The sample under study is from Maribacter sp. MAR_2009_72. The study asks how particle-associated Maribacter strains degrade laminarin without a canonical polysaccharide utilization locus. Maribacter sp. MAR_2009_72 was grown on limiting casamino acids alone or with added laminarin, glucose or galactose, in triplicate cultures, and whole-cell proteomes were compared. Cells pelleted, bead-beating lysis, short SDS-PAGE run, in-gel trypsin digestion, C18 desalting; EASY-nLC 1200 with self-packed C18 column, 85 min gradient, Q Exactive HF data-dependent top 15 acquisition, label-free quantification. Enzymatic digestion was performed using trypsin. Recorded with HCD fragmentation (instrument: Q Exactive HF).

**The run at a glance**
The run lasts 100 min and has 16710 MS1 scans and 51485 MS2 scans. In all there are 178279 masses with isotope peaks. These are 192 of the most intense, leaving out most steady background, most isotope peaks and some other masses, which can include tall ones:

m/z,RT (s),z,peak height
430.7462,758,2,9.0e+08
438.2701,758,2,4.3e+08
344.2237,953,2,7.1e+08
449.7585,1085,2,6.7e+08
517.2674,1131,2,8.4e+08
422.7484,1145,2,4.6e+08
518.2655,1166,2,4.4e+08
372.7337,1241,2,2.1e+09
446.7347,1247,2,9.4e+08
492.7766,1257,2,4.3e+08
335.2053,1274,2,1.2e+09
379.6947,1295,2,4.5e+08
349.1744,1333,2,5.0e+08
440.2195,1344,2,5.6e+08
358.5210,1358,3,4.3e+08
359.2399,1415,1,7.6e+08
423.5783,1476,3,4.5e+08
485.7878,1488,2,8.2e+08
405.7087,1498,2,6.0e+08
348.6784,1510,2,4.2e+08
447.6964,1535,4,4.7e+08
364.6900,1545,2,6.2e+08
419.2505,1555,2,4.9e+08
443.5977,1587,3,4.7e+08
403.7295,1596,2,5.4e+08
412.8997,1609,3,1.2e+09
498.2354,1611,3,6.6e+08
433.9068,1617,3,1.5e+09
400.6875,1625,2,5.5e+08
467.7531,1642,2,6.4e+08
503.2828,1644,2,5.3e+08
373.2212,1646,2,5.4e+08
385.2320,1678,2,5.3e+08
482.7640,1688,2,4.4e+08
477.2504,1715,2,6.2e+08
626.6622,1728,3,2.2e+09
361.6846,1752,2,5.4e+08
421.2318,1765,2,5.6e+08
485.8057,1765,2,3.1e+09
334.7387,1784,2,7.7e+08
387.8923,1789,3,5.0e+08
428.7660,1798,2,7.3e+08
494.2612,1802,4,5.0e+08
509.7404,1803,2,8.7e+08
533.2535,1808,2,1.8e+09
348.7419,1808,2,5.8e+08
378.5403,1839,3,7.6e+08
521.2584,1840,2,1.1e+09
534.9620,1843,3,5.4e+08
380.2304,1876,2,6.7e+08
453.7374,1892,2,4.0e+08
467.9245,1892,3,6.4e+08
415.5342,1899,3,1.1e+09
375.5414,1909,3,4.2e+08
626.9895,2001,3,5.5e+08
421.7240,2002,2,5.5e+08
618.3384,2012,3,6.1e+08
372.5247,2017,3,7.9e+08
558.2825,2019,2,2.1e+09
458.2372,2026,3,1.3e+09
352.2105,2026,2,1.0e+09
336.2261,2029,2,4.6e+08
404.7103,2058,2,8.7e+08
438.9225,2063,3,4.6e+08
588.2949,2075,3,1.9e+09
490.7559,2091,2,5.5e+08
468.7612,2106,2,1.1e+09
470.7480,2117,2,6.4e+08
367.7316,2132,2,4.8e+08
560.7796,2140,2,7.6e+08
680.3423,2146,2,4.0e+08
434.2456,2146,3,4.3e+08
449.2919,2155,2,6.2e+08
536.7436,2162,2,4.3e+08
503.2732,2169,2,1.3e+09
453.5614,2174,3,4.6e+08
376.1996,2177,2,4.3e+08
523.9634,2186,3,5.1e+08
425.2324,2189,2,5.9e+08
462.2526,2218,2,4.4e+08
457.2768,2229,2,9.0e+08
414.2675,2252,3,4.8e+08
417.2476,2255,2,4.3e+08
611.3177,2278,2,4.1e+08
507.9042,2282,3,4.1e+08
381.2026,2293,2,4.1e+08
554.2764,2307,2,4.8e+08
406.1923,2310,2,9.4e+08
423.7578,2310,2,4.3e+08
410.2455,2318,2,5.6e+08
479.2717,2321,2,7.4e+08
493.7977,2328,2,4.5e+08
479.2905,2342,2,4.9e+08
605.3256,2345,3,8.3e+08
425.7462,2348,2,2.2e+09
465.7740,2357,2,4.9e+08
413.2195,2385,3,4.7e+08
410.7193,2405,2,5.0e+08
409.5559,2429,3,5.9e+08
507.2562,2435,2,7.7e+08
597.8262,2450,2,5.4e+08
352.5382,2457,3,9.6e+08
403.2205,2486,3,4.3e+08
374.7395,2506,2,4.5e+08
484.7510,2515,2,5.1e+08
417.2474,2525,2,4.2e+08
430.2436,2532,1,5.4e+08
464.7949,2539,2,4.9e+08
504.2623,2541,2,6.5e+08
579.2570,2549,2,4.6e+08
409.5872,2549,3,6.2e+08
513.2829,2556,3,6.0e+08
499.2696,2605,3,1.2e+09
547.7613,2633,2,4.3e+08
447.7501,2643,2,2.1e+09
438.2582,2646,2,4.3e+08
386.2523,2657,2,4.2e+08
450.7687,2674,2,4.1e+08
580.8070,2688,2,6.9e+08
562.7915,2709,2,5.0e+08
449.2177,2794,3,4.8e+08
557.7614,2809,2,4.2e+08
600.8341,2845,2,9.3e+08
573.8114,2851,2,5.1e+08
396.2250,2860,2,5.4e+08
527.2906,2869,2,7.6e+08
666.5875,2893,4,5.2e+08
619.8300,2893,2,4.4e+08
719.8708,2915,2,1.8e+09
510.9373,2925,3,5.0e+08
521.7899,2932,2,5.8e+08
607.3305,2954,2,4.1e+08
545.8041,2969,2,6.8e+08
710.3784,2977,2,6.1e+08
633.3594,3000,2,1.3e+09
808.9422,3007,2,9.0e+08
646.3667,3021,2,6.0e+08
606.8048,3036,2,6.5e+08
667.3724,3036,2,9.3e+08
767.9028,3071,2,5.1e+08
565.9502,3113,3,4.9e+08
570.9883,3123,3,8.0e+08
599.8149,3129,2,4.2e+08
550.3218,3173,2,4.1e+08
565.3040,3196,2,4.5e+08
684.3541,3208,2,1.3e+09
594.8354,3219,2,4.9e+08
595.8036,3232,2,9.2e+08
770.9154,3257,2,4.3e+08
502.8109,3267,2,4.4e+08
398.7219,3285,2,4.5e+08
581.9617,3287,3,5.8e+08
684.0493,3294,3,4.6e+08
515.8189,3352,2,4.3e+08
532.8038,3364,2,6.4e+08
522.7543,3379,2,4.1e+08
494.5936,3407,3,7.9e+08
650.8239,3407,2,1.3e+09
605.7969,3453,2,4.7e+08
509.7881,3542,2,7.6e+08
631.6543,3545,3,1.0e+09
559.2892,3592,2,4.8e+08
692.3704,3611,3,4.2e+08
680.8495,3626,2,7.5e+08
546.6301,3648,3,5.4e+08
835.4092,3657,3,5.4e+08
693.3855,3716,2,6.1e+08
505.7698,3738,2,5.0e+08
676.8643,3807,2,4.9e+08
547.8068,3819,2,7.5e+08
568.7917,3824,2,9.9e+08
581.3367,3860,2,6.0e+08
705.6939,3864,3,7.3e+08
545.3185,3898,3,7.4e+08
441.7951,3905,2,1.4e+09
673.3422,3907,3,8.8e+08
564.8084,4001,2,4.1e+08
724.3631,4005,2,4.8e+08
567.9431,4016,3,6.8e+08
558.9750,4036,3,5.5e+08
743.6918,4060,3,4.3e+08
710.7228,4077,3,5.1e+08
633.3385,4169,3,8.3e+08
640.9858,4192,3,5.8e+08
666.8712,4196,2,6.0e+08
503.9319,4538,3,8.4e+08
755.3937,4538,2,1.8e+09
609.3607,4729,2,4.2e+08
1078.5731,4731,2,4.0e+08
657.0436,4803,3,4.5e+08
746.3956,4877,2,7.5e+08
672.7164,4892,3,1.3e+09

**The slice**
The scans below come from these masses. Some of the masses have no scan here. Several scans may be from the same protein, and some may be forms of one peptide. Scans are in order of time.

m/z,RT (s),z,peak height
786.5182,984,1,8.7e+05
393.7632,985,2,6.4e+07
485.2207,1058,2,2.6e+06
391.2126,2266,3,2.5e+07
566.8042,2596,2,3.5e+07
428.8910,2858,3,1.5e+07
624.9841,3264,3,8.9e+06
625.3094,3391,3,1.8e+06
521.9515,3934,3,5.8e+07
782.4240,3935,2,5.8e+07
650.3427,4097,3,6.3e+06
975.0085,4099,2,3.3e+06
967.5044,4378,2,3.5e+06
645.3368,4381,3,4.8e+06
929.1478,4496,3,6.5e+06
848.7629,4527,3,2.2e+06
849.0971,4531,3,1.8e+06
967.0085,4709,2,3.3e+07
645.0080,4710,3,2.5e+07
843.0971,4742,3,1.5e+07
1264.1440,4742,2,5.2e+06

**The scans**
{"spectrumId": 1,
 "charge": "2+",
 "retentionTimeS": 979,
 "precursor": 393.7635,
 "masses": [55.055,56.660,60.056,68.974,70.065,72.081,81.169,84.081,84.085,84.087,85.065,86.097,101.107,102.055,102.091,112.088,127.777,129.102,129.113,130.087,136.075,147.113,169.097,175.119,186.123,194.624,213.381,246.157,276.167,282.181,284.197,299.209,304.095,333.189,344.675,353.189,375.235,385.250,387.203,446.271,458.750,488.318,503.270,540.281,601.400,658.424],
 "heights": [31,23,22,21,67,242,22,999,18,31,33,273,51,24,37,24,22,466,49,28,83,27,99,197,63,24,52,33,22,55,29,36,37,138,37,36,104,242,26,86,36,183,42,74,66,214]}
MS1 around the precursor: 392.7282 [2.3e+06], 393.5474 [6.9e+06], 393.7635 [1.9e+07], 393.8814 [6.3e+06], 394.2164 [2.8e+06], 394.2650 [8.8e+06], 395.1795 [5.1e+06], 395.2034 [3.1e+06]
Peak annotations: y1+ 175.12, y2+ 276.17, y3+ 375.24, y4+ 488.32, y5+ 601.40, y6+ 658.42, b2+ 186.12, b3+ 299.21, b2-NH3+ 169.10, b3-NH3+ 282.18, a1+ 101.11, precursor-NH3++ 385.25, int. GIL 284.20, imm. V 72.08, imm. K-NH3 84.08, imm. L/I 86.10, imm. R-NH3 112.09, imm. R 129.11
First choice: KGILVTR
Estimated probability: 0.99
Source protein: Predicted Zn-dependent protease or its inactivated homolog (SAMN05192540_3635, A0A1H4U046, Maribacter dokdonensis)

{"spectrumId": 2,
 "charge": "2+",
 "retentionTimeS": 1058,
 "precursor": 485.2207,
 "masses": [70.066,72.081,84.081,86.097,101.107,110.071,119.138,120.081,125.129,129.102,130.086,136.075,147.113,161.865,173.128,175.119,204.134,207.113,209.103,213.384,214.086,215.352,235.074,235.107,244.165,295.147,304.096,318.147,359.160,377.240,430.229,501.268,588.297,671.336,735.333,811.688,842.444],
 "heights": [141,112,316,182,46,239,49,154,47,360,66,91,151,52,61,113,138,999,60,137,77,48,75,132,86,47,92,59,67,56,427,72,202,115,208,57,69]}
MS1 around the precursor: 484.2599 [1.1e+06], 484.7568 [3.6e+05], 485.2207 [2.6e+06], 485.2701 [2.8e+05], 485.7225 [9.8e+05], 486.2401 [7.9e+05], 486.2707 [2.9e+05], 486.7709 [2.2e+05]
Peak annotations: y1+ 147.11, y2+ 204.13, y4+ 430.23, y5+ 501.27, y6+ 588.30, y7+ 735.33, b2+ 235.11, y1-H2O+ 129.10, y1-NH3+ 130.09, y7-CH4SO+ 671.34, b3-CH4SO+ 318.15, a2+ 207.11, int. M(+15.99)S 235.07, imm. P 70.07, imm. K-NH3 84.08, imm. K 101.11, imm. F 120.08
First choice: SFM(+15.99)SAPEGK
Estimated probability: 0.99
Source protein: Predicted Zn-dependent protease or its inactivated homolog (SAMN05192540_3635, A0A1H4U046, Maribacter dokdonensis)

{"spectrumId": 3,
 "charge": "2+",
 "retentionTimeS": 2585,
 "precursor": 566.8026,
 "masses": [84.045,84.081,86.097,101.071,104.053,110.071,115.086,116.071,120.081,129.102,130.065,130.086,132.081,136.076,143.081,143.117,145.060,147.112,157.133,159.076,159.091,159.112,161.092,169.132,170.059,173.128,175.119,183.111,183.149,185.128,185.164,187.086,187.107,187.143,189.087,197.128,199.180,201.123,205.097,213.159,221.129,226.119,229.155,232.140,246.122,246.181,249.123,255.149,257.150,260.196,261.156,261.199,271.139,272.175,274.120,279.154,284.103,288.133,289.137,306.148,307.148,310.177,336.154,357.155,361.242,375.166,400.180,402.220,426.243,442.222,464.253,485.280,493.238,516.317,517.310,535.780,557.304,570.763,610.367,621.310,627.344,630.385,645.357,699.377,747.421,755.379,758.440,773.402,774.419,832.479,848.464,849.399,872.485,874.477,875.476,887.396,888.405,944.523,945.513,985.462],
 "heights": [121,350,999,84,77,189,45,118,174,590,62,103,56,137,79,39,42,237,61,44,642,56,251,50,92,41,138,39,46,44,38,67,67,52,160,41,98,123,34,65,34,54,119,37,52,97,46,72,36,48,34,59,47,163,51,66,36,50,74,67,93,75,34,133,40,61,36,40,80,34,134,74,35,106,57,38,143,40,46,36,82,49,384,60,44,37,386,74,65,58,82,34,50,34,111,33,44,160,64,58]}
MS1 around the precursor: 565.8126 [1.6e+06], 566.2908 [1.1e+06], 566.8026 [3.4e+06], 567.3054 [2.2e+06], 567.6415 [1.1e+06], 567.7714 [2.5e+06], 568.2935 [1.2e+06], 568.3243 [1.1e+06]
Peak annotations: y1+ 147.11, y2+ 246.18, y5+ 516.32, y6+ 645.36, y7+ 758.44, y8+ 944.52, b2+ 189.09, b3+ 375.17, y1-H2O+ 129.10, y1-NH3+ 130.09, y2-NH3+ 229.16, y6-H2O+ 627.34, y8-NH3++ 464.25, b3-H2O+ 357.16, a2+ 161.09, int. NGV 271.14, int. ENGV 400.18, imm. E-H2O 84.05, imm. K-NH3 84.08, imm. L/I 86.10, imm. W 159.09
First choice: TSWIENGVVK
Estimated probability: 0.99
Source protein: Predicted Zn-dependent protease or its inactivated homolog (SAMN05192540_3635, A0A1H4U046, Maribacter dokdonensis)

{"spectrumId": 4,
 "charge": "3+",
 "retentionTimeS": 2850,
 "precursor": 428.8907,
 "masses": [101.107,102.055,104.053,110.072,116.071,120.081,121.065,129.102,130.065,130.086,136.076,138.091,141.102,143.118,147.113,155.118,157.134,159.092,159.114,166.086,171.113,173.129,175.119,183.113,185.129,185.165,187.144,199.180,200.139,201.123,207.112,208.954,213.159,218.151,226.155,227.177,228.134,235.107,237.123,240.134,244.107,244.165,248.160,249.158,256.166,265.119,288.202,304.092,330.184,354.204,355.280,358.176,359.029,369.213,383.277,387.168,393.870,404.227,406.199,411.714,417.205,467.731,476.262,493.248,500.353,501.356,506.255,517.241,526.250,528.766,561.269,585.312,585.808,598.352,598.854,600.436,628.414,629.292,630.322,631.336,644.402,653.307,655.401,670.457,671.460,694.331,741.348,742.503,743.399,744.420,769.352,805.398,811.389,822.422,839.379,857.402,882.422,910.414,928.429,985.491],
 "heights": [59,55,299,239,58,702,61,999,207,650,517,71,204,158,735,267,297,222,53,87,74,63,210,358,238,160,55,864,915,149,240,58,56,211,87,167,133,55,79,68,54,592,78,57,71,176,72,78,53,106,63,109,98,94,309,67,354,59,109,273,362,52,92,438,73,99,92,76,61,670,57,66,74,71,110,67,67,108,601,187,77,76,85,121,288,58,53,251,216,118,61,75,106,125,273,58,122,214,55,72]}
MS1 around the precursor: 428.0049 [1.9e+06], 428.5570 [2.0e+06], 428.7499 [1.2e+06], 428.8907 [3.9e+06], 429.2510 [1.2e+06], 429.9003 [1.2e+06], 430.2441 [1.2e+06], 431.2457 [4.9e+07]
Peak annotations: y1+ 147.11, y2+ 218.15, y3+ 404.23, y5++ 354.20, y6+ 822.42, y6++ 411.71, y7+ 985.49, y7++ 493.25, y8++ 528.77, y9++ 585.31, b2+ 228.13, y1-H2O+ 129.10, y1-NH3+ 130.09, y2-NH3+ 201.12, y6-NH3+ 805.40, b6-H2O++ 358.18, a2+ 200.14, imm. K 101.11, imm. F 120.08, imm. Y 136.08, imm. W 159.09
First choice: NLAYDRFWAK at M+1
Estimated probability: 0.99
Source protein: Predicted Zn-dependent protease or its inactivated homolog (SAMN05192540_3635, A0A1H4U046, Maribacter dokdonensis)

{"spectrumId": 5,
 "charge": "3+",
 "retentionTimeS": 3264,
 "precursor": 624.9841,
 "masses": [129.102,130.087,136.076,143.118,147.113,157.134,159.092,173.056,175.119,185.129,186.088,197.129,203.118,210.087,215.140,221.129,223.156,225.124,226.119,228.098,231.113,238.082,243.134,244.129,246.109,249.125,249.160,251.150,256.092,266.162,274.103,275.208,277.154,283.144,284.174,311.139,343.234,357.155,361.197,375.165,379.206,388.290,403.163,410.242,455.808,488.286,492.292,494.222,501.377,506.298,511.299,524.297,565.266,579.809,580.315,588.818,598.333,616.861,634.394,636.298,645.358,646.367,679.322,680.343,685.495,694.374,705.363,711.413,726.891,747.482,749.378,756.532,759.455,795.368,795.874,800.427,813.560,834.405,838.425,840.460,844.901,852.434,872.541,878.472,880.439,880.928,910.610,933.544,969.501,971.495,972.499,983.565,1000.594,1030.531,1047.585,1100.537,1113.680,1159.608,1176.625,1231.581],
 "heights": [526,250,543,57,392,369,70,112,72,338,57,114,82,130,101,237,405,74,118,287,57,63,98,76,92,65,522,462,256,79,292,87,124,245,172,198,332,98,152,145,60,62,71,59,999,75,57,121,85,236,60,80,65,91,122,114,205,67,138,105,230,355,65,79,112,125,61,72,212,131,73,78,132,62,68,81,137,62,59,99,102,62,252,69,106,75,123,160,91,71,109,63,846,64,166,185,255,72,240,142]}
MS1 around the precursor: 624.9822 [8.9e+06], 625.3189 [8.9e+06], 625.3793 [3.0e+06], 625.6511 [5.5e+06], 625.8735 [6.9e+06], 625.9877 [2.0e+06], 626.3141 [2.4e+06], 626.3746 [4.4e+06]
Peak annotations: y1+ 147.11, y3+ 343.23, y4+ 506.30, y5+ 634.39, y6+ 747.48, y8+ 933.54, y9+ 1047.59, y9++ 524.30, y10+ 1176.63, y10++ 588.82, y11++ 645.36, y12++ 726.89, y13++ 800.43, b2+ 173.06, b3+ 274.10, y1-H2O+ 129.10, y1-NH3+ 130.09, y4-H2O+ 488.29, y10-NH3+ 1159.61, y10-H2O++ 579.81, b3-H2O+ 256.09, b4-H2O+ 403.16, a3+ 246.11, imm. Y 136.08, y10-H2O++ isotope 580.32
First choice: DGTFYIENGEIKYPVK
Estimated probability: 0.99
Source protein: Predicted Zn-dependent protease or its inactivated homolog (SAMN05192540_3635, A0A1H4U046, Maribacter dokdonensis)

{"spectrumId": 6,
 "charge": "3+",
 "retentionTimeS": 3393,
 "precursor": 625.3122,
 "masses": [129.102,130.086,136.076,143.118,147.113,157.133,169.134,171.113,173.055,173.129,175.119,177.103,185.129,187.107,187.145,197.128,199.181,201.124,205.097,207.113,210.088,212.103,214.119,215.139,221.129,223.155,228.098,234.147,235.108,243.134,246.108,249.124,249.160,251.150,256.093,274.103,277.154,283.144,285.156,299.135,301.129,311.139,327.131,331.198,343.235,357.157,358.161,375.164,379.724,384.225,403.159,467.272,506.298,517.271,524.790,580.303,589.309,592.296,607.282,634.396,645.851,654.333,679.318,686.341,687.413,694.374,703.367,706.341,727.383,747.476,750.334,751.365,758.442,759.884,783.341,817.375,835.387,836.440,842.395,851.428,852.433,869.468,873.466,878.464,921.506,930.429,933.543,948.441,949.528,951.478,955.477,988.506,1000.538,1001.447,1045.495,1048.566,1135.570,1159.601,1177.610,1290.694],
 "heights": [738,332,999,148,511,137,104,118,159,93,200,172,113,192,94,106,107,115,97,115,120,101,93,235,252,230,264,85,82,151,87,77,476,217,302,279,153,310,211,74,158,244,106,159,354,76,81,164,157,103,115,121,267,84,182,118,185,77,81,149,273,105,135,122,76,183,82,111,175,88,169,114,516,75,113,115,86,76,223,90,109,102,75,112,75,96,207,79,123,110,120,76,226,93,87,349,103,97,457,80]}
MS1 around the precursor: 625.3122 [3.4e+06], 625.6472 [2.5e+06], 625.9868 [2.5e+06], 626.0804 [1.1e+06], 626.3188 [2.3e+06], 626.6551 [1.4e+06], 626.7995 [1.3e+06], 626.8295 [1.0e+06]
Relative to scan 5, this peptide measures about 0.98 Da heavier. Recurring here: that scan's b2+, b3+, y1+, y3+, y4+, y5+, y6+ and y8+. Shifted by that mass, divided by the ion's charge: scan 5's y9+ to 1048.57, y9++ to 524.79, y10+ to 1177.61, y10++ to 589.31, y11++ to 645.85.
Peak annotations: y1+ 147.11, y3+ 343.24, y4+ 506.30, y5+ 634.40, y6+ 747.48, y8+ 933.54, y8++ 467.27, y9+ 1048.57, y9++ 524.79, y10+ 1177.61, y10++ 589.31, y11+ 1290.69, y11++ 645.85, y12++ 727.38, b2+ 173.06, b3+ 274.10, y1-H2O+ 129.10, y1-NH3+ 130.09, y10-H2O+ 1159.60, y10-H2O++ 580.30, b3-H2O+ 256.09, b4-H2O+ 403.16, a3+ 246.11, int. IEN(+0.98) 358.16, imm. Y 136.08
First choice: DGTFYIEN(+0.98)GEIKYPVK
Estimated probability: 0.99
Source protein: Predicted Zn-dependent protease or its inactivated homolog (SAMN05192540_3635, A0A1H4U046, Maribacter dokdonensis)

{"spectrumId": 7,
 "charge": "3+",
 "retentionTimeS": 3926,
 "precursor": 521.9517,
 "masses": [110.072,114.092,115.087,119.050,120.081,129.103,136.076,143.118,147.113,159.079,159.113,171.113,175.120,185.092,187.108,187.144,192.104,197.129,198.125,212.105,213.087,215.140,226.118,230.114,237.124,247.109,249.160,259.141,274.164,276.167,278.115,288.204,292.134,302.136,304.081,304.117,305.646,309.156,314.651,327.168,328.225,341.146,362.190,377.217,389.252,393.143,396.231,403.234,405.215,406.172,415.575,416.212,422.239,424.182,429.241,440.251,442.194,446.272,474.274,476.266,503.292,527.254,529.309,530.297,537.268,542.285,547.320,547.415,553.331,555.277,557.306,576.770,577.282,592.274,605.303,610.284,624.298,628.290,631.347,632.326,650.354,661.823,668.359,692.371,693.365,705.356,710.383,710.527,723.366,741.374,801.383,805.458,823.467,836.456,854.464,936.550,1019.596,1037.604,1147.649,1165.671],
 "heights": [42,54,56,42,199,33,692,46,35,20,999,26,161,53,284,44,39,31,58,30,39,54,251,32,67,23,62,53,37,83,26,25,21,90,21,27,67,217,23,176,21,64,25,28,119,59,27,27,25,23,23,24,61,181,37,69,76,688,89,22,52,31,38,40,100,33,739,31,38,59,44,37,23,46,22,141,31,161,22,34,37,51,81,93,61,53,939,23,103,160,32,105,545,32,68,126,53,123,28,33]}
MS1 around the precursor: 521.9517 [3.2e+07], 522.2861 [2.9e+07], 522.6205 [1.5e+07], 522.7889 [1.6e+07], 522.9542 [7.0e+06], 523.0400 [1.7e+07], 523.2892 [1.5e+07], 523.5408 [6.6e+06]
Peak annotations: y1+ 175.12, y2+ 276.17, y3+ 389.25, y4+ 446.27, y5+ 547.32, y5++ 274.16, y6+ 710.38, y7+ 823.47, y8+ 936.55, y9+ 1037.60, y10+ 1165.67, b2+ 187.11, b3+ 302.14, b5+ 527.25, b6+ 628.29, b7+ 741.37, b8+ 854.46, y2-NH3+ 259.14, y4-NH3+ 429.24, y5-H2O+ 529.31, y5-NH3+ 530.30, y6-H2O+ 692.37, y6-NH3+ 693.37, y7-H2O+ 805.46, y7-H2O++ 403.23, y9-H2O+ 1019.60, y10-H2O+ 1147.65, b6-H2O+ 610.28, b7-H2O+ 723.37, b8-H2O+ 836.46, a2+ 159.11, int. GL-CO 143.12, int. GL 171.11, int. DP-CO 185.09, int. TL-CO 187.14, int. TL-H2O 197.13, int. PQ-CO 198.13, int. QT-H2O 212.11, int. DP 213.09, int. TL 215.14, int. PQ 226.12, int. QT 230.11, int. PQT-H2O 309.16, int. PQT 327.17, int. TLL 328.23, int. DPQ 341.15, int. PQTL 440.25, int. DPQT 442.19, imm. Y 136.08
First choice: SVDPQTLLYTGLTR
Estimated probability: 0.99
Source protein: Predicted Zn-dependent protease or its inactivated homolog (SAMN05192540_3635, A0A1H4U046, Maribacter dokdonensis)

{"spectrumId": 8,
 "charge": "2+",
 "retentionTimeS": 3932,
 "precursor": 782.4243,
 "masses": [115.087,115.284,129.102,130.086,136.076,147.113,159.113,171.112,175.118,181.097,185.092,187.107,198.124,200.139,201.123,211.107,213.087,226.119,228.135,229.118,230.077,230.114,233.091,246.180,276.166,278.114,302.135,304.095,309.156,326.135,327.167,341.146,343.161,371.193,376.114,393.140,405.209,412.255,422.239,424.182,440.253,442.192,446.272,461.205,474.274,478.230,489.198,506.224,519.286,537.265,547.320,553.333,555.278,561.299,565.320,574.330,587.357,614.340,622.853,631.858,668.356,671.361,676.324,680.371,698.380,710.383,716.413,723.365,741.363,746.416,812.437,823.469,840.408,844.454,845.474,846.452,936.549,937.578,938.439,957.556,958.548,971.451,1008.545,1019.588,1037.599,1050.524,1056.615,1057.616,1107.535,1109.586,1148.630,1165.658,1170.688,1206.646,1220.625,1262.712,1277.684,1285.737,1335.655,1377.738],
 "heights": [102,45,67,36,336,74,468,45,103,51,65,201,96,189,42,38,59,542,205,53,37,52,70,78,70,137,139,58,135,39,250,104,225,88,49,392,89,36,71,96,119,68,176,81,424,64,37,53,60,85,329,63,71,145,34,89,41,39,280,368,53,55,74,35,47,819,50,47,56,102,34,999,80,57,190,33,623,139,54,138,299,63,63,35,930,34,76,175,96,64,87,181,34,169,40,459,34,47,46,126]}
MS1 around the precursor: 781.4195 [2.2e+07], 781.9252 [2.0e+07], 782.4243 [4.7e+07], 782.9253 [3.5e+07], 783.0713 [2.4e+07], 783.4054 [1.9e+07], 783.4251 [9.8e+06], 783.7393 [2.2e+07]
Same neutral mass as scan 7, at another charge and at about the same time. Shared peaks include scan 7's y2+, y4+, y5+, y6+, y7+, y8+, y9+ and y10+.
Peak annotations: y1+ 175.12, y2+ 276.17, y4+ 446.27, y5+ 547.32, y6+ 710.38, y7+ 823.47, y8+ 936.55, y9+ 1037.60, y10+ 1165.66, y11+ 1262.71, y11++ 631.86, y12+ 1377.74, b2+ 187.11, b3+ 302.14, y9-H2O+ 1019.59, y10-NH3+ 1148.63, y10-H2O++ 574.33, y11-H2O++ 622.85, y12-H2O++ 680.37, b7-H2O+ 723.37, a2+ 159.11, int. GL 171.11, int. DP-CO 185.09, int. PQ-CO 198.12, int. DP 213.09, int. PQ 226.12, int. QT 230.11, int. PQT-H2O 309.16, int. PQT 327.17, int. DPQ 341.15, int. PQTL 440.25, int. DPQT 442.19, int. PQTLL 553.33, imm. Y 136.08
First choice: SVDPQTLLYTGLTR
Estimated probability: 0.99
Source protein: Predicted Zn-dependent protease or its inactivated homolog (SAMN05192540_3635, A0A1H4U046, Maribacter dokdonensis)
Further peaks fit a co-eluting peptide: LPDTNAEVMVAPTYVNLSSAVR (3+), giving y5+ 519.29, y7+ 746.42, b8+ 840.41, b9+ 971.45, y9+ 1008.55, y11+ 1206.65, y12+ 1277.68

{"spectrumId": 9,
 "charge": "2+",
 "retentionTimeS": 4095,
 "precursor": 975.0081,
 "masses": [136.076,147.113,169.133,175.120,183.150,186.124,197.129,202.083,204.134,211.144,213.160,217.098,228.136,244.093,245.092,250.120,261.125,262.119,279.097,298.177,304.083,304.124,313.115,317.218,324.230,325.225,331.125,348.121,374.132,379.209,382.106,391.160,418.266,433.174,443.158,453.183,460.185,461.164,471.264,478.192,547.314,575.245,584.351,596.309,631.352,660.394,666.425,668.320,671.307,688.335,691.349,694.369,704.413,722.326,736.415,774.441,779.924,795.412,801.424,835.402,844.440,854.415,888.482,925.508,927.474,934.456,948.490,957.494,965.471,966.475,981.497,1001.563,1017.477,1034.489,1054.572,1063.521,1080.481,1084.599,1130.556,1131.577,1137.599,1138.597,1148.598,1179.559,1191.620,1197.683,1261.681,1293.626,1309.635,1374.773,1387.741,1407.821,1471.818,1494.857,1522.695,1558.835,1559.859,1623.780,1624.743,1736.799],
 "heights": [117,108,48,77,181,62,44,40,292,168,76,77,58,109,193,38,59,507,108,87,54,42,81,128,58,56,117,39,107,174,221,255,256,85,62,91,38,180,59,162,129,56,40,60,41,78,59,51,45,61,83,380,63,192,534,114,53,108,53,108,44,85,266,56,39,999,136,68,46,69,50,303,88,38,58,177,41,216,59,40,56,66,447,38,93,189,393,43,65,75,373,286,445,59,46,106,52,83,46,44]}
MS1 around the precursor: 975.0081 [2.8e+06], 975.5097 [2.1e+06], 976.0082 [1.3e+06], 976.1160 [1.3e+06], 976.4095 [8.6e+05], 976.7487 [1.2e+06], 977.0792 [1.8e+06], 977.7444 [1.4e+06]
Peak annotations: y1+ 147.11, y2+ 204.13, y3+ 317.22, y4+ 418.27, y5+ 547.31, y6+ 660.39, y7+ 774.44, y8+ 888.48, y9+ 1001.56, y10+ 1148.60, y11+ 1261.68, y11++ 631.35, y12+ 1374.77, y13+ 1471.82, y13++ 736.42, y14+ 1558.84, y14++ 779.92, y15++ 844.44, b2+ 262.12, b3+ 391.16, b4+ 478.19, b5+ 575.25, b6+ 688.34, b7+ 801.42, y2-H2O+ 186.12, y10-CH4SO+ 1084.60, y10-NH3+ 1131.58, y11-CH4SO+ 1197.68, y13-CH4SO+ 1407.82, y13-CH4SO++ 704.41, y14-CH4SO+ 1494.86, b2-NH3+ 245.09, b3-NH3+ 374.13, b4-H2O+ 460.19, b4-NH3+ 461.16, b6-NH3+ 671.31, int. PI-CO 183.15, int. PI 211.14, int. LN 228.14, int. NE 244.09, int. IM(+15.99) 261.13, int. SPI 298.18, int. NES-H2O 313.12, int. PII 324.23, int. NES 331.13, int. PIIM(+15.99) 471.26, int. PIIM(+15.99)L 584.35
First choice: FNESPIIM(+15.99)LNNLETLGK
Estimated probability: 0.99
Source protein: Predicted Zn-dependent protease or its inactivated homolog (SAMN05192540_3635, A0A1H4U046, Maribacter dokdonensis)

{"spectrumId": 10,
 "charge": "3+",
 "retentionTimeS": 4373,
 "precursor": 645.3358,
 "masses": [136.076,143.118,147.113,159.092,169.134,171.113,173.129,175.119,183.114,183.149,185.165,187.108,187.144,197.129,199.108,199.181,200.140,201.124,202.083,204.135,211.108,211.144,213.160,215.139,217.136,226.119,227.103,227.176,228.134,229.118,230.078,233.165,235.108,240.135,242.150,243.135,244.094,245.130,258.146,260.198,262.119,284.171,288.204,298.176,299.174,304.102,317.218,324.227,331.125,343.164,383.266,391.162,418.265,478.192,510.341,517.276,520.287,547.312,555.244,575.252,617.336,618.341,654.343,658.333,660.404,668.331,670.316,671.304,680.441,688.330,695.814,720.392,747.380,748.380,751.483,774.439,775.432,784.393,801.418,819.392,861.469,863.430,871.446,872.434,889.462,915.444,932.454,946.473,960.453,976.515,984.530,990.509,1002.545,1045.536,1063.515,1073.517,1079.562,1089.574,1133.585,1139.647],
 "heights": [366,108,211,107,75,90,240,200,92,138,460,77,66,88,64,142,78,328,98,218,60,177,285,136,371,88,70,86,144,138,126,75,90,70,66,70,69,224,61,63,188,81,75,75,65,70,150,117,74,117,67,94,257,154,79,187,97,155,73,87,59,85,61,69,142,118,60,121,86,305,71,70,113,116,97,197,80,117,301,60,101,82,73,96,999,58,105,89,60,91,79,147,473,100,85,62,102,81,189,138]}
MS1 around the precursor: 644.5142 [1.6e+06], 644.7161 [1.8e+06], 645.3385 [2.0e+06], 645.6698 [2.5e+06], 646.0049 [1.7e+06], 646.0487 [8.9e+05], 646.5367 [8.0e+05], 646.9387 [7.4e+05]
Compared with scan 9, the neutral mass is about 15.02 Da lighter. Shared peaks include that scan's b6+, b7+, y1+, y2+, y3+, y4+, y5+ and y7+. Moved by the same mass: scan 9's y10+ to 1133.59.
Peak annotations: y1+ 147.11, y2+ 204.14, y3+ 317.22, y4+ 418.27, y5+ 547.31, y7+ 774.44, y8+ 889.46, y9+ 1002.55, y10+ 1133.59, b2+ 262.12, b3+ 391.16, b4+ 478.19, b5+ 575.25, b6+ 688.33, b7+ 801.42, b8+ 932.45, b9+ 1045.54, y2-NH3+ 187.11, y4-NH3++ 201.12, y8-H2O+ 871.45, y8-NH3+ 872.43, y9-H2O+ 984.53, y13-NH3++ 720.39, b6-H2O+ 670.32, b6-NH3+ 671.30, b7-NH3+ 784.39, int. SPI 298.18, int. PII 324.23, int. NES 331.13, int. LN(+0.98)N 343.16
First choice: FNESPIIMLN(+0.98)NLETLGK
Estimated probability: 0.85
Close rivals: FNESPIIMLNN(+0.98)LETLGK (prob. 0.10)
Source protein: Predicted Zn-dependent protease or its inactivated homolog (SAMN05192540_3635, A0A1H4U046, Maribacter dokdonensis)

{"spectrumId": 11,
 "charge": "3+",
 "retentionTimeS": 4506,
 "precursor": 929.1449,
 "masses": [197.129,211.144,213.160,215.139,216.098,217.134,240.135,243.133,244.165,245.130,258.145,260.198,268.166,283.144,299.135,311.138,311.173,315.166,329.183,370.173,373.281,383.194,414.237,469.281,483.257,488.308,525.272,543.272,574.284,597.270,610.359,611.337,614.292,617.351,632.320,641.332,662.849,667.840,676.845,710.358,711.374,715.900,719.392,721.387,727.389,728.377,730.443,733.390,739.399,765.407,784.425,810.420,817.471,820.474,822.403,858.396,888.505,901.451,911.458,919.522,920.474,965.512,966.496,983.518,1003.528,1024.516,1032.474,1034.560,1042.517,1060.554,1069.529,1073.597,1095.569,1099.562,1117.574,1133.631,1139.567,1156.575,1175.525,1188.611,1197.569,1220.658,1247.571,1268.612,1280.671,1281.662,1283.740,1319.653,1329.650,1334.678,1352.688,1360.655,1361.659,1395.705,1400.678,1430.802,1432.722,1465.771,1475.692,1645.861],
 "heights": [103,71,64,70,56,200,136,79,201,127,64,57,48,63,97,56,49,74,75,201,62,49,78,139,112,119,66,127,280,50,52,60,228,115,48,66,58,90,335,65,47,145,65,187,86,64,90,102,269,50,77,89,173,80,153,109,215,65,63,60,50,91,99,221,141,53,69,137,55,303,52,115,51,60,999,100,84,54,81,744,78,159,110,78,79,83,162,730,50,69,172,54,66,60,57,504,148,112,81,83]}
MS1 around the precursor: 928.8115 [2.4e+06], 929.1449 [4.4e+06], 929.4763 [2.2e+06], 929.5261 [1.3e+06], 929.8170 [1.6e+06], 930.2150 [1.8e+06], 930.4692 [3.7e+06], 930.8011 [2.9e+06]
Peak annotations: y2+ 260.20, y3+ 373.28, y4+ 488.31, y5+ 617.35, y6+ 730.44, y7+ 817.47, y8+ 888.51, y9+ 1003.53, y10+ 1060.55, y11+ 1117.57, y12+ 1188.61, y13+ 1319.65, y14+ 1432.72, y18++ 901.45, b2+ 258.15, b3+ 315.17, b4+ 414.24, b5+ 543.27, b7+ 739.40, b9+ 983.52, b12+ 1281.66, b12++ 641.33, b13+ 1352.69, b13++ 676.85, b14+ 1465.77, b14++ 733.39, y11-H2O+ 1099.56, b2-H2O+ 240.14, b5-H2O+ 525.27, b7-H2O+ 721.39, b9-H2O+ 965.51, b9-NH3+ 966.50, b9-H2O++ 483.26, b12-H2O++ 632.32, b13-H2O+ 1334.68, b13-H2O++ 667.84, b24-H2O++ 1197.57, int. PV 197.13, int. LE-CO 215.14, int. PF-CO 217.13, int. LE 243.13, int. PF 245.13, int. PSN 299.14, int. PSNA 370.17, int. GVEP 383.19, int. PFPSNA 614.29
First choice: EKGVEPVPFPSNAIMAGGDASLEDLIK at M+1
Estimated probability: 0.99
Source protein: Predicted Zn-dependent protease or its inactivated homolog (SAMN05192540_3635, A0A1H4U046, Maribacter dokdonensis)

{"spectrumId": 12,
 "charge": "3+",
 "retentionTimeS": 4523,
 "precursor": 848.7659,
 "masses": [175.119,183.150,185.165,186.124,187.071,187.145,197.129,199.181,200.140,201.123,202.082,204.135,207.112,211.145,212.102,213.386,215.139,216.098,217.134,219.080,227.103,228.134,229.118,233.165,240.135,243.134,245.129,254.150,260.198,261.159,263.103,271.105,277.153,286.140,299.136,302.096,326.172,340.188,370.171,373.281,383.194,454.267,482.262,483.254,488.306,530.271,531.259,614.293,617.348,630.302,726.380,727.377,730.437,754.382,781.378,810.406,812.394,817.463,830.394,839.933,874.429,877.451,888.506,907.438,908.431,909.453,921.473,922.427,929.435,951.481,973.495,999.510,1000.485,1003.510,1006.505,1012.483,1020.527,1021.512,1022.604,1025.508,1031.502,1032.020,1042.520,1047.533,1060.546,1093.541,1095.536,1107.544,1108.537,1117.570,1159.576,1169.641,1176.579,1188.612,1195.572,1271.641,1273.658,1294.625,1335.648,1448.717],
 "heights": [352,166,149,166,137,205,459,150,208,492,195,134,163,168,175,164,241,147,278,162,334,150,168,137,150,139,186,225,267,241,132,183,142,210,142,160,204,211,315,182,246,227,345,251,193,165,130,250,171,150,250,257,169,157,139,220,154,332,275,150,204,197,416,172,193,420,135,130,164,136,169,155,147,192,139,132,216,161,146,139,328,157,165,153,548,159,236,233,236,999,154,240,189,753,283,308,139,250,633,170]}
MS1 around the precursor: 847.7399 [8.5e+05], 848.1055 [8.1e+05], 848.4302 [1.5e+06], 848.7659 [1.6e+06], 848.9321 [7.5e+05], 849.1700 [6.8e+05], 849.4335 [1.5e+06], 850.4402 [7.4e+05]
Peak annotations: y2+ 260.20, y3+ 373.28, y3++ 187.15, y4+ 488.31, y5+ 617.35, y6+ 730.44, y7+ 817.46, y8+ 888.51, y10+ 1060.55, y11+ 1117.57, y12+ 1188.61, y13+ 1335.65, y14+ 1448.72, y18++ 909.45, y20++ 1031.50, b3+ 286.14, b4+ 383.19, b5+ 482.26, b7+ 726.38, b11+ 1095.54, y13-CH4SO+ 1271.64, y18-CH4SO++ 877.45, y20-CH4SO++ 999.51, b10-H2O+ 1006.51, a5+ 454.27, int. PSN 299.14, int. VEP 326.17, int. PSNA 370.17, int. PSNAI 483.25, int. PFPSNA 614.29, b7+ isotope 727.38
First choice: GVEPVPFPSNAIM(+15.99)AGGDASLEDLIK at M+1
Estimated probability: 0.99
Source protein: Predicted Zn-dependent protease or its inactivated homolog (SAMN05192540_3635, A0A1H4U046, Maribacter dokdonensis)

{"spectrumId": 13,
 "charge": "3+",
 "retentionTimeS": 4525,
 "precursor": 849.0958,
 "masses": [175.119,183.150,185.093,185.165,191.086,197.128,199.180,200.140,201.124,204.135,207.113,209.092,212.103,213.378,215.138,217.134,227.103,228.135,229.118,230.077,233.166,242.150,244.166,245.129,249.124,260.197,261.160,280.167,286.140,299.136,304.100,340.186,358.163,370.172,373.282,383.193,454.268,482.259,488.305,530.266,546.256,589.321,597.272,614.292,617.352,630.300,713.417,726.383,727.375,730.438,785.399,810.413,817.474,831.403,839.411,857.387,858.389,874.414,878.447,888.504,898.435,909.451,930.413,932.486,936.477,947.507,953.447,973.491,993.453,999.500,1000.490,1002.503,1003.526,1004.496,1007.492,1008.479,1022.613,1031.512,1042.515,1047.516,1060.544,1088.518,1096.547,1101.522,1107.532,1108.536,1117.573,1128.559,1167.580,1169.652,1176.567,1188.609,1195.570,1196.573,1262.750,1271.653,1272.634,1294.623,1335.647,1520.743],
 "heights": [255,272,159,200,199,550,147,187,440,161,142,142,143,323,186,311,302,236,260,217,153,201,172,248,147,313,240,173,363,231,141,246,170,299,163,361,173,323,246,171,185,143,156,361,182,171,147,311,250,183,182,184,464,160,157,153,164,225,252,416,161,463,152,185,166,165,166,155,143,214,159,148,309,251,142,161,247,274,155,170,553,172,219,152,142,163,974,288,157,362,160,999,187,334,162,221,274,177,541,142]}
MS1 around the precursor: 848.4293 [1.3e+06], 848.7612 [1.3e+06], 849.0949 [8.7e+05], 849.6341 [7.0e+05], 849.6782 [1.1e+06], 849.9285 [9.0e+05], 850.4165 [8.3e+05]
Peak annotations: y2+ 260.20, y3+ 373.28, y4+ 488.31, y5+ 617.35, y6+ 730.44, y7+ 817.47, y8+ 888.50, y9+ 1003.53, y10+ 1060.54, y11+ 1117.57, y12+ 1188.61, y13+ 1335.65, y18++ 909.45, y20++ 1031.51, b3+ 286.14, b4+ 383.19, b5+ 482.26, b7+ 726.38, y6-NH3+ 713.42, y13-CH4SO+ 1271.65, b10-NH3+ 1007.49, a5+ 454.27, int. GGD 230.08, int. PSN 299.14, int. LED 358.16, int. PSNA 370.17, int. PFPSNA 614.29
First choice: GVEPVPFPSNAIM(+15.99)AGGDASLEDLIK at M+2
Estimated probability: 0.99
Source protein: Predicted Zn-dependent protease or its inactivated homolog (SAMN05192540_3635, A0A1H4U046, Maribacter dokdonensis)

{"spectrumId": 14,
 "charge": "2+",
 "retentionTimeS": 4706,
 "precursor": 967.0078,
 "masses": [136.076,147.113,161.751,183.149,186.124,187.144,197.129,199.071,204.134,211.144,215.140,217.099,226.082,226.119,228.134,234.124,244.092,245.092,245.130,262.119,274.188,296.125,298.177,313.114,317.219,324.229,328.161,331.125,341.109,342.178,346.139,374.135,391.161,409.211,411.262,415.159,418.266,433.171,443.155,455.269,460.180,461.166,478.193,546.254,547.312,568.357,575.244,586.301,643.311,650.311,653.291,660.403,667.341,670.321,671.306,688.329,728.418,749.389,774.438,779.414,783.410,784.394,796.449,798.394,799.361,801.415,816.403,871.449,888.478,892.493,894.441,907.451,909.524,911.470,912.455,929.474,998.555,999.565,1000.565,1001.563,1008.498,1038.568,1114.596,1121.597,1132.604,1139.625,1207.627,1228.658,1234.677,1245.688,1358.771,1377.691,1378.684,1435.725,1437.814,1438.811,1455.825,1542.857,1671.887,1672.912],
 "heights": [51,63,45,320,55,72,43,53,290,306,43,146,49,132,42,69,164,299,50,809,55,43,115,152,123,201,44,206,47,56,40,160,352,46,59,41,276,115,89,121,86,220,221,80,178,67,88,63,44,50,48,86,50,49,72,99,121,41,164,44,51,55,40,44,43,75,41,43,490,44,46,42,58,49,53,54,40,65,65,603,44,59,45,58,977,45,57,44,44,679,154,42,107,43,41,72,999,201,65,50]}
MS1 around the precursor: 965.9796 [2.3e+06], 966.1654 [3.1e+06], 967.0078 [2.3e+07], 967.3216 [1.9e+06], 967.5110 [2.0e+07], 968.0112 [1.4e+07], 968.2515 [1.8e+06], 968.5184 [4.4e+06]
Compared with scan 10, the neutral mass is about 0.98 Da lighter. Recurring here: that scan's b6+, b7+, y1+, y2+, y3+, y4+, y5+ and y7+. Shifted by that mass: that scan's y8+ to 888.48, y9+ to 1001.56, y10+ to 1132.60.
Peak annotations: y1+ 147.11, y2+ 204.13, y3+ 317.22, y4+ 418.27, y5+ 547.31, y7+ 774.44, y8+ 888.48, y9+ 1001.56, y10+ 1132.60, y11+ 1245.69, y12+ 1358.77, y13+ 1455.83, y13++ 728.42, y14+ 1542.86, y15+ 1671.89, b2+ 262.12, b3+ 391.16, b4+ 478.19, b5+ 575.24, b6+ 688.33, b7+ 801.42, y2-H2O+ 186.12, y8-NH3+ 871.45, y10-H2O+ 1114.60, y11-NH3+ 1228.66, y13-H2O+ 1437.81, y13-NH3+ 1438.81, b2-NH3+ 245.09, b3-NH3+ 374.14, b4-H2O+ 460.18, b4-NH3+ 461.17, b6-H2O+ 670.32, b6-NH3+ 671.31, b7-H2O+ 783.41, b7-NH3+ 784.39, a2+ 234.12, int. PI-CO 183.15, int. TL-CO 187.14, int. TL-H2O 197.13, int. PI 211.14, int. TL 215.14, int. NE-H2O 226.08, int. LN 228.13, int. NE 244.09, int. IM 245.13, int. SPI 298.18, int. NES-H2O 313.11, int. PII 324.23, int. NES 331.13, int. LNN 342.18, int. SPII 411.26, int. PIIM 455.27, int. PIIML 568.36
First choice: FNESPIIMLNNLETLGK
Estimated probability: 0.99
Source protein: Predicted Zn-dependent protease or its inactivated homolog (SAMN05192540_3635, A0A1H4U046, Maribacter dokdonensis)

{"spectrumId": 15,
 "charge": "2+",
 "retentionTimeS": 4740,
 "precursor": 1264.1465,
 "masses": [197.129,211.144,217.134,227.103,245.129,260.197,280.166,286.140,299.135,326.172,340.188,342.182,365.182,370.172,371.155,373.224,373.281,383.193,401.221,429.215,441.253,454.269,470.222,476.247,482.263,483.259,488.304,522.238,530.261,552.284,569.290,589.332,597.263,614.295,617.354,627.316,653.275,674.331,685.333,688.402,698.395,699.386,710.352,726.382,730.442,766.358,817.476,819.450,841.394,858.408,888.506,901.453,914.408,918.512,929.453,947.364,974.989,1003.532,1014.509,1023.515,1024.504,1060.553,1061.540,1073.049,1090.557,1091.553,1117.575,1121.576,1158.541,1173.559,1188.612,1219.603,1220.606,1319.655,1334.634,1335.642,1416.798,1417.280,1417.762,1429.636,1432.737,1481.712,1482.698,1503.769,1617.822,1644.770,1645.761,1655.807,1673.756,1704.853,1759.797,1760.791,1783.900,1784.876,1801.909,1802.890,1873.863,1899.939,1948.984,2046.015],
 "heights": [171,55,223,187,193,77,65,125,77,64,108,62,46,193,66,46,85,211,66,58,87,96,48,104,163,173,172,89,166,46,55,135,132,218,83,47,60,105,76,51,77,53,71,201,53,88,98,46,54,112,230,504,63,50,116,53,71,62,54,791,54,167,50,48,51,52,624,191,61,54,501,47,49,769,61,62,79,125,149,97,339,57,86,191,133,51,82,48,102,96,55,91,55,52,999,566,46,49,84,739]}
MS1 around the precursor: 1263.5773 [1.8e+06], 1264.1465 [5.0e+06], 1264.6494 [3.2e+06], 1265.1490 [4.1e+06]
Peak annotations: y2+ 260.20, y3+ 373.28, y4+ 488.30, y5+ 617.35, y6+ 730.44, y7+ 817.48, y8+ 888.51, y9+ 1003.53, y10+ 1060.55, y11+ 1117.58, y12+ 1188.61, y13+ 1319.66, y14+ 1432.74, y15+ 1503.77, y16+ 1617.82, y17+ 1704.85, y18+ 1801.91, y18++ 901.45, y19+ 1948.98, y19++ 974.99, y20+ 2046.02, y20++ 1023.52, y21++ 1073.05, y22++ 1121.58, b3+ 286.14, b4+ 383.19, b5+ 482.26, b7+ 726.38, b10+ 1024.50, y18-H2O+ 1783.90, y18-NH3+ 1784.88, y20-H2O++ 1014.51, b4-H2O+ 365.18, a5+ 454.27, int. PV 197.13, int. PF-CO 217.13, int. EP 227.10, int. PF 245.13, int. PSN 299.14, int. VEP 326.17, int. PFP 342.18, int. PSNA 370.17, int. PFPS 429.22, int. PVPF 441.25, int. PSNAI 483.26, int. PFPSNA 614.30
First choice: GVEPVPFPSNAIMAGGDASLEDLIK
Estimated probability: 0.99
Source protein: Predicted Zn-dependent protease or its inactivated homolog (SAMN05192540_3635, A0A1H4U046, Maribacter dokdonensis)

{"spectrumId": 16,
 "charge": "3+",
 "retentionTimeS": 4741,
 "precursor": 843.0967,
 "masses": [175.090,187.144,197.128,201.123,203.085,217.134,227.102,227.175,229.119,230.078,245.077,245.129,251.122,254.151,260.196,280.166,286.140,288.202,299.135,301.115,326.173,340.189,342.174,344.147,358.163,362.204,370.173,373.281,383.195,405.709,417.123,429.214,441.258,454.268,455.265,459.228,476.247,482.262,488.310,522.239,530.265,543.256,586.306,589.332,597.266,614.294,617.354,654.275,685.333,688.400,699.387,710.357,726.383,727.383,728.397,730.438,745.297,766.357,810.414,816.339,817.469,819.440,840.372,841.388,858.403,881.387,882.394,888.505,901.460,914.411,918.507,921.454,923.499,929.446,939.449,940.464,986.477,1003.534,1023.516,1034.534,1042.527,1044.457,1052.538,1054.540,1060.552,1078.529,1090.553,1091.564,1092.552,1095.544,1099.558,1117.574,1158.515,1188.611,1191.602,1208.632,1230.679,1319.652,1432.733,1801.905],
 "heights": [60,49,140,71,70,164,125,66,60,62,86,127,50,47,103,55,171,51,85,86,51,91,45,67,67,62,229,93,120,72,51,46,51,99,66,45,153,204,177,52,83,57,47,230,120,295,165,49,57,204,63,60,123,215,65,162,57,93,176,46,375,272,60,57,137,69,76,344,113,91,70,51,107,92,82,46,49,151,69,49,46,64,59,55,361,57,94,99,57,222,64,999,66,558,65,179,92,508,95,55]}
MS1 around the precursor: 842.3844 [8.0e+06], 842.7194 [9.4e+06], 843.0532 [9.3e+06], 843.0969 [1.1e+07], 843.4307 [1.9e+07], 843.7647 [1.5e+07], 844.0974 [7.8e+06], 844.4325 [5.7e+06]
The same neutral mass as scan 15, at another charge and at about the same time. Recurring here: scan 15's y10+, y11+, y12+, y13+, y14+, y18+, y18++ and y20++.
Peak annotations: y2+ 260.20, y3+ 373.28, y3++ 187.14, y4+ 488.31, y5+ 617.35, y6+ 730.44, y7+ 817.47, y8+ 888.51, y9+ 1003.53, y10+ 1060.55, y11+ 1117.57, y12+ 1188.61, y13+ 1319.65, y14+ 1432.73, y18+ 1801.91, y18++ 901.46, y20++ 1023.52, b3+ 286.14, b4+ 383.20, b5+ 482.26, b7+ 726.38, b11+ 1095.54, b12+ 1208.63, y11-H2O+ 1099.56, b11-NH3+ 1078.53, b12-NH3+ 1191.60, a5+ 454.27, int. MA-CO 175.09, int. PV 197.13, int. SL 201.12, int. MA 203.09, int. PF-CO 217.13, int. EP 227.10, int. LI 227.18, int. VE 229.12, int. GGD 230.08, int. ED 245.08, int. PF 245.13, int. PSN 299.14, int. AGGD 301.12, int. VEP 326.17, int. LED 358.16, int. PSNA 370.17, int. PFPS 429.21, int. PFPSN 543.26, int. PFPSNA 614.29
First choice: GVEPVPFPSNAIMAGGDASLEDLIK
Estimated probability: 0.99
Source protein: Predicted Zn-dependent protease or its inactivated homolog (SAMN05192540_3635, A0A1H4U046, Maribacter dokdonensis)

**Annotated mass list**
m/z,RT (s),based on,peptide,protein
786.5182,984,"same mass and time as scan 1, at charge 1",KGILVTR,Predicted Zn-dependent protease or its inactivated homolog (A0A1H4U046)
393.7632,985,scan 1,KGILVTR,Predicted Zn-dependent protease or its inactivated homolog (A0A1H4U046)
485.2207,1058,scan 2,SFM(+15.99)SAPEGK,Predicted Zn-dependent protease or its inactivated homolog (A0A1H4U046)
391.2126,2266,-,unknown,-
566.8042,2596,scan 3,TSWIENGVVK,Predicted Zn-dependent protease or its inactivated homolog (A0A1H4U046)
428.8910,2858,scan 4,NLAYDRFWAK at M+1,Predicted Zn-dependent protease or its inactivated homolog (A0A1H4U046)
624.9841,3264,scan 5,DGTFYIENGEIKYPVK,Predicted Zn-dependent protease or its inactivated homolog (A0A1H4U046)
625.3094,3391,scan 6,DGTFYIEN(+0.98)GEIKYPVK,Predicted Zn-dependent protease or its inactivated homolog (A0A1H4U046)
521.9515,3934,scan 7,SVDPQTLLYTGLTR,Predicted Zn-dependent protease or its inactivated homolog (A0A1H4U046)
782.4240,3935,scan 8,SVDPQTLLYTGLTR,Predicted Zn-dependent protease or its inactivated homolog (A0A1H4U046)
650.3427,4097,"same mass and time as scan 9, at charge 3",FNESPIIM(+15.99)LNNLETLGK,Predicted Zn-dependent protease or its inactivated homolog (A0A1H4U046)
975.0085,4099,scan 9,FNESPIIM(+15.99)LNNLETLGK,Predicted Zn-dependent protease or its inactivated homolog (A0A1H4U046)
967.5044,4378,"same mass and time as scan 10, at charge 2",FNESPIIMLN(+0.98)NLETLGK (site uncertain),Predicted Zn-dependent protease or its inactivated homolog (A0A1H4U046)
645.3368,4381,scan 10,FNESPIIMLN(+0.98)NLETLGK (site uncertain),Predicted Zn-dependent protease or its inactivated homolog (A0A1H4U046)
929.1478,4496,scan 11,EKGVEPVPFPSNAIMAGGDASLEDLIK at M+1,Predicted Zn-dependent protease or its inactivated homolog (A0A1H4U046)
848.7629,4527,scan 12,GVEPVPFPSNAIM(+15.99)AGGDASLEDLIK at M+1,Predicted Zn-dependent protease or its inactivated homolog (A0A1H4U046)
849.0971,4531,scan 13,GVEPVPFPSNAIM(+15.99)AGGDASLEDLIK at M+2,Predicted Zn-dependent protease or its inactivated homolog (A0A1H4U046)
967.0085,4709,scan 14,FNESPIIMLNNLETLGK,Predicted Zn-dependent protease or its inactivated homolog (A0A1H4U046)
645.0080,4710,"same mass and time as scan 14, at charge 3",FNESPIIMLNNLETLGK,Predicted Zn-dependent protease or its inactivated homolog (A0A1H4U046)
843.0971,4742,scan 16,GVEPVPFPSNAIMAGGDASLEDLIK,Predicted Zn-dependent protease or its inactivated homolog (A0A1H4U046)
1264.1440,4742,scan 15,GVEPVPFPSNAIMAGGDASLEDLIK,Predicted Zn-dependent protease or its inactivated homolog (A0A1H4U046)

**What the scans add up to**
- Scans 1, 2, 3, 4, 5, 6, 7, 8, 9, 10, 11, 12, 13, 14, 15 and 16: 9 peptides of Predicted Zn-dependent protease or its inactivated homolog (SAMN05192540_3635, A0A1H4U046, Maribacter dokdonensis). These scans cover residues 255-263, 301-347, 351-357, 363-392 and 396-412 of its 438 residues.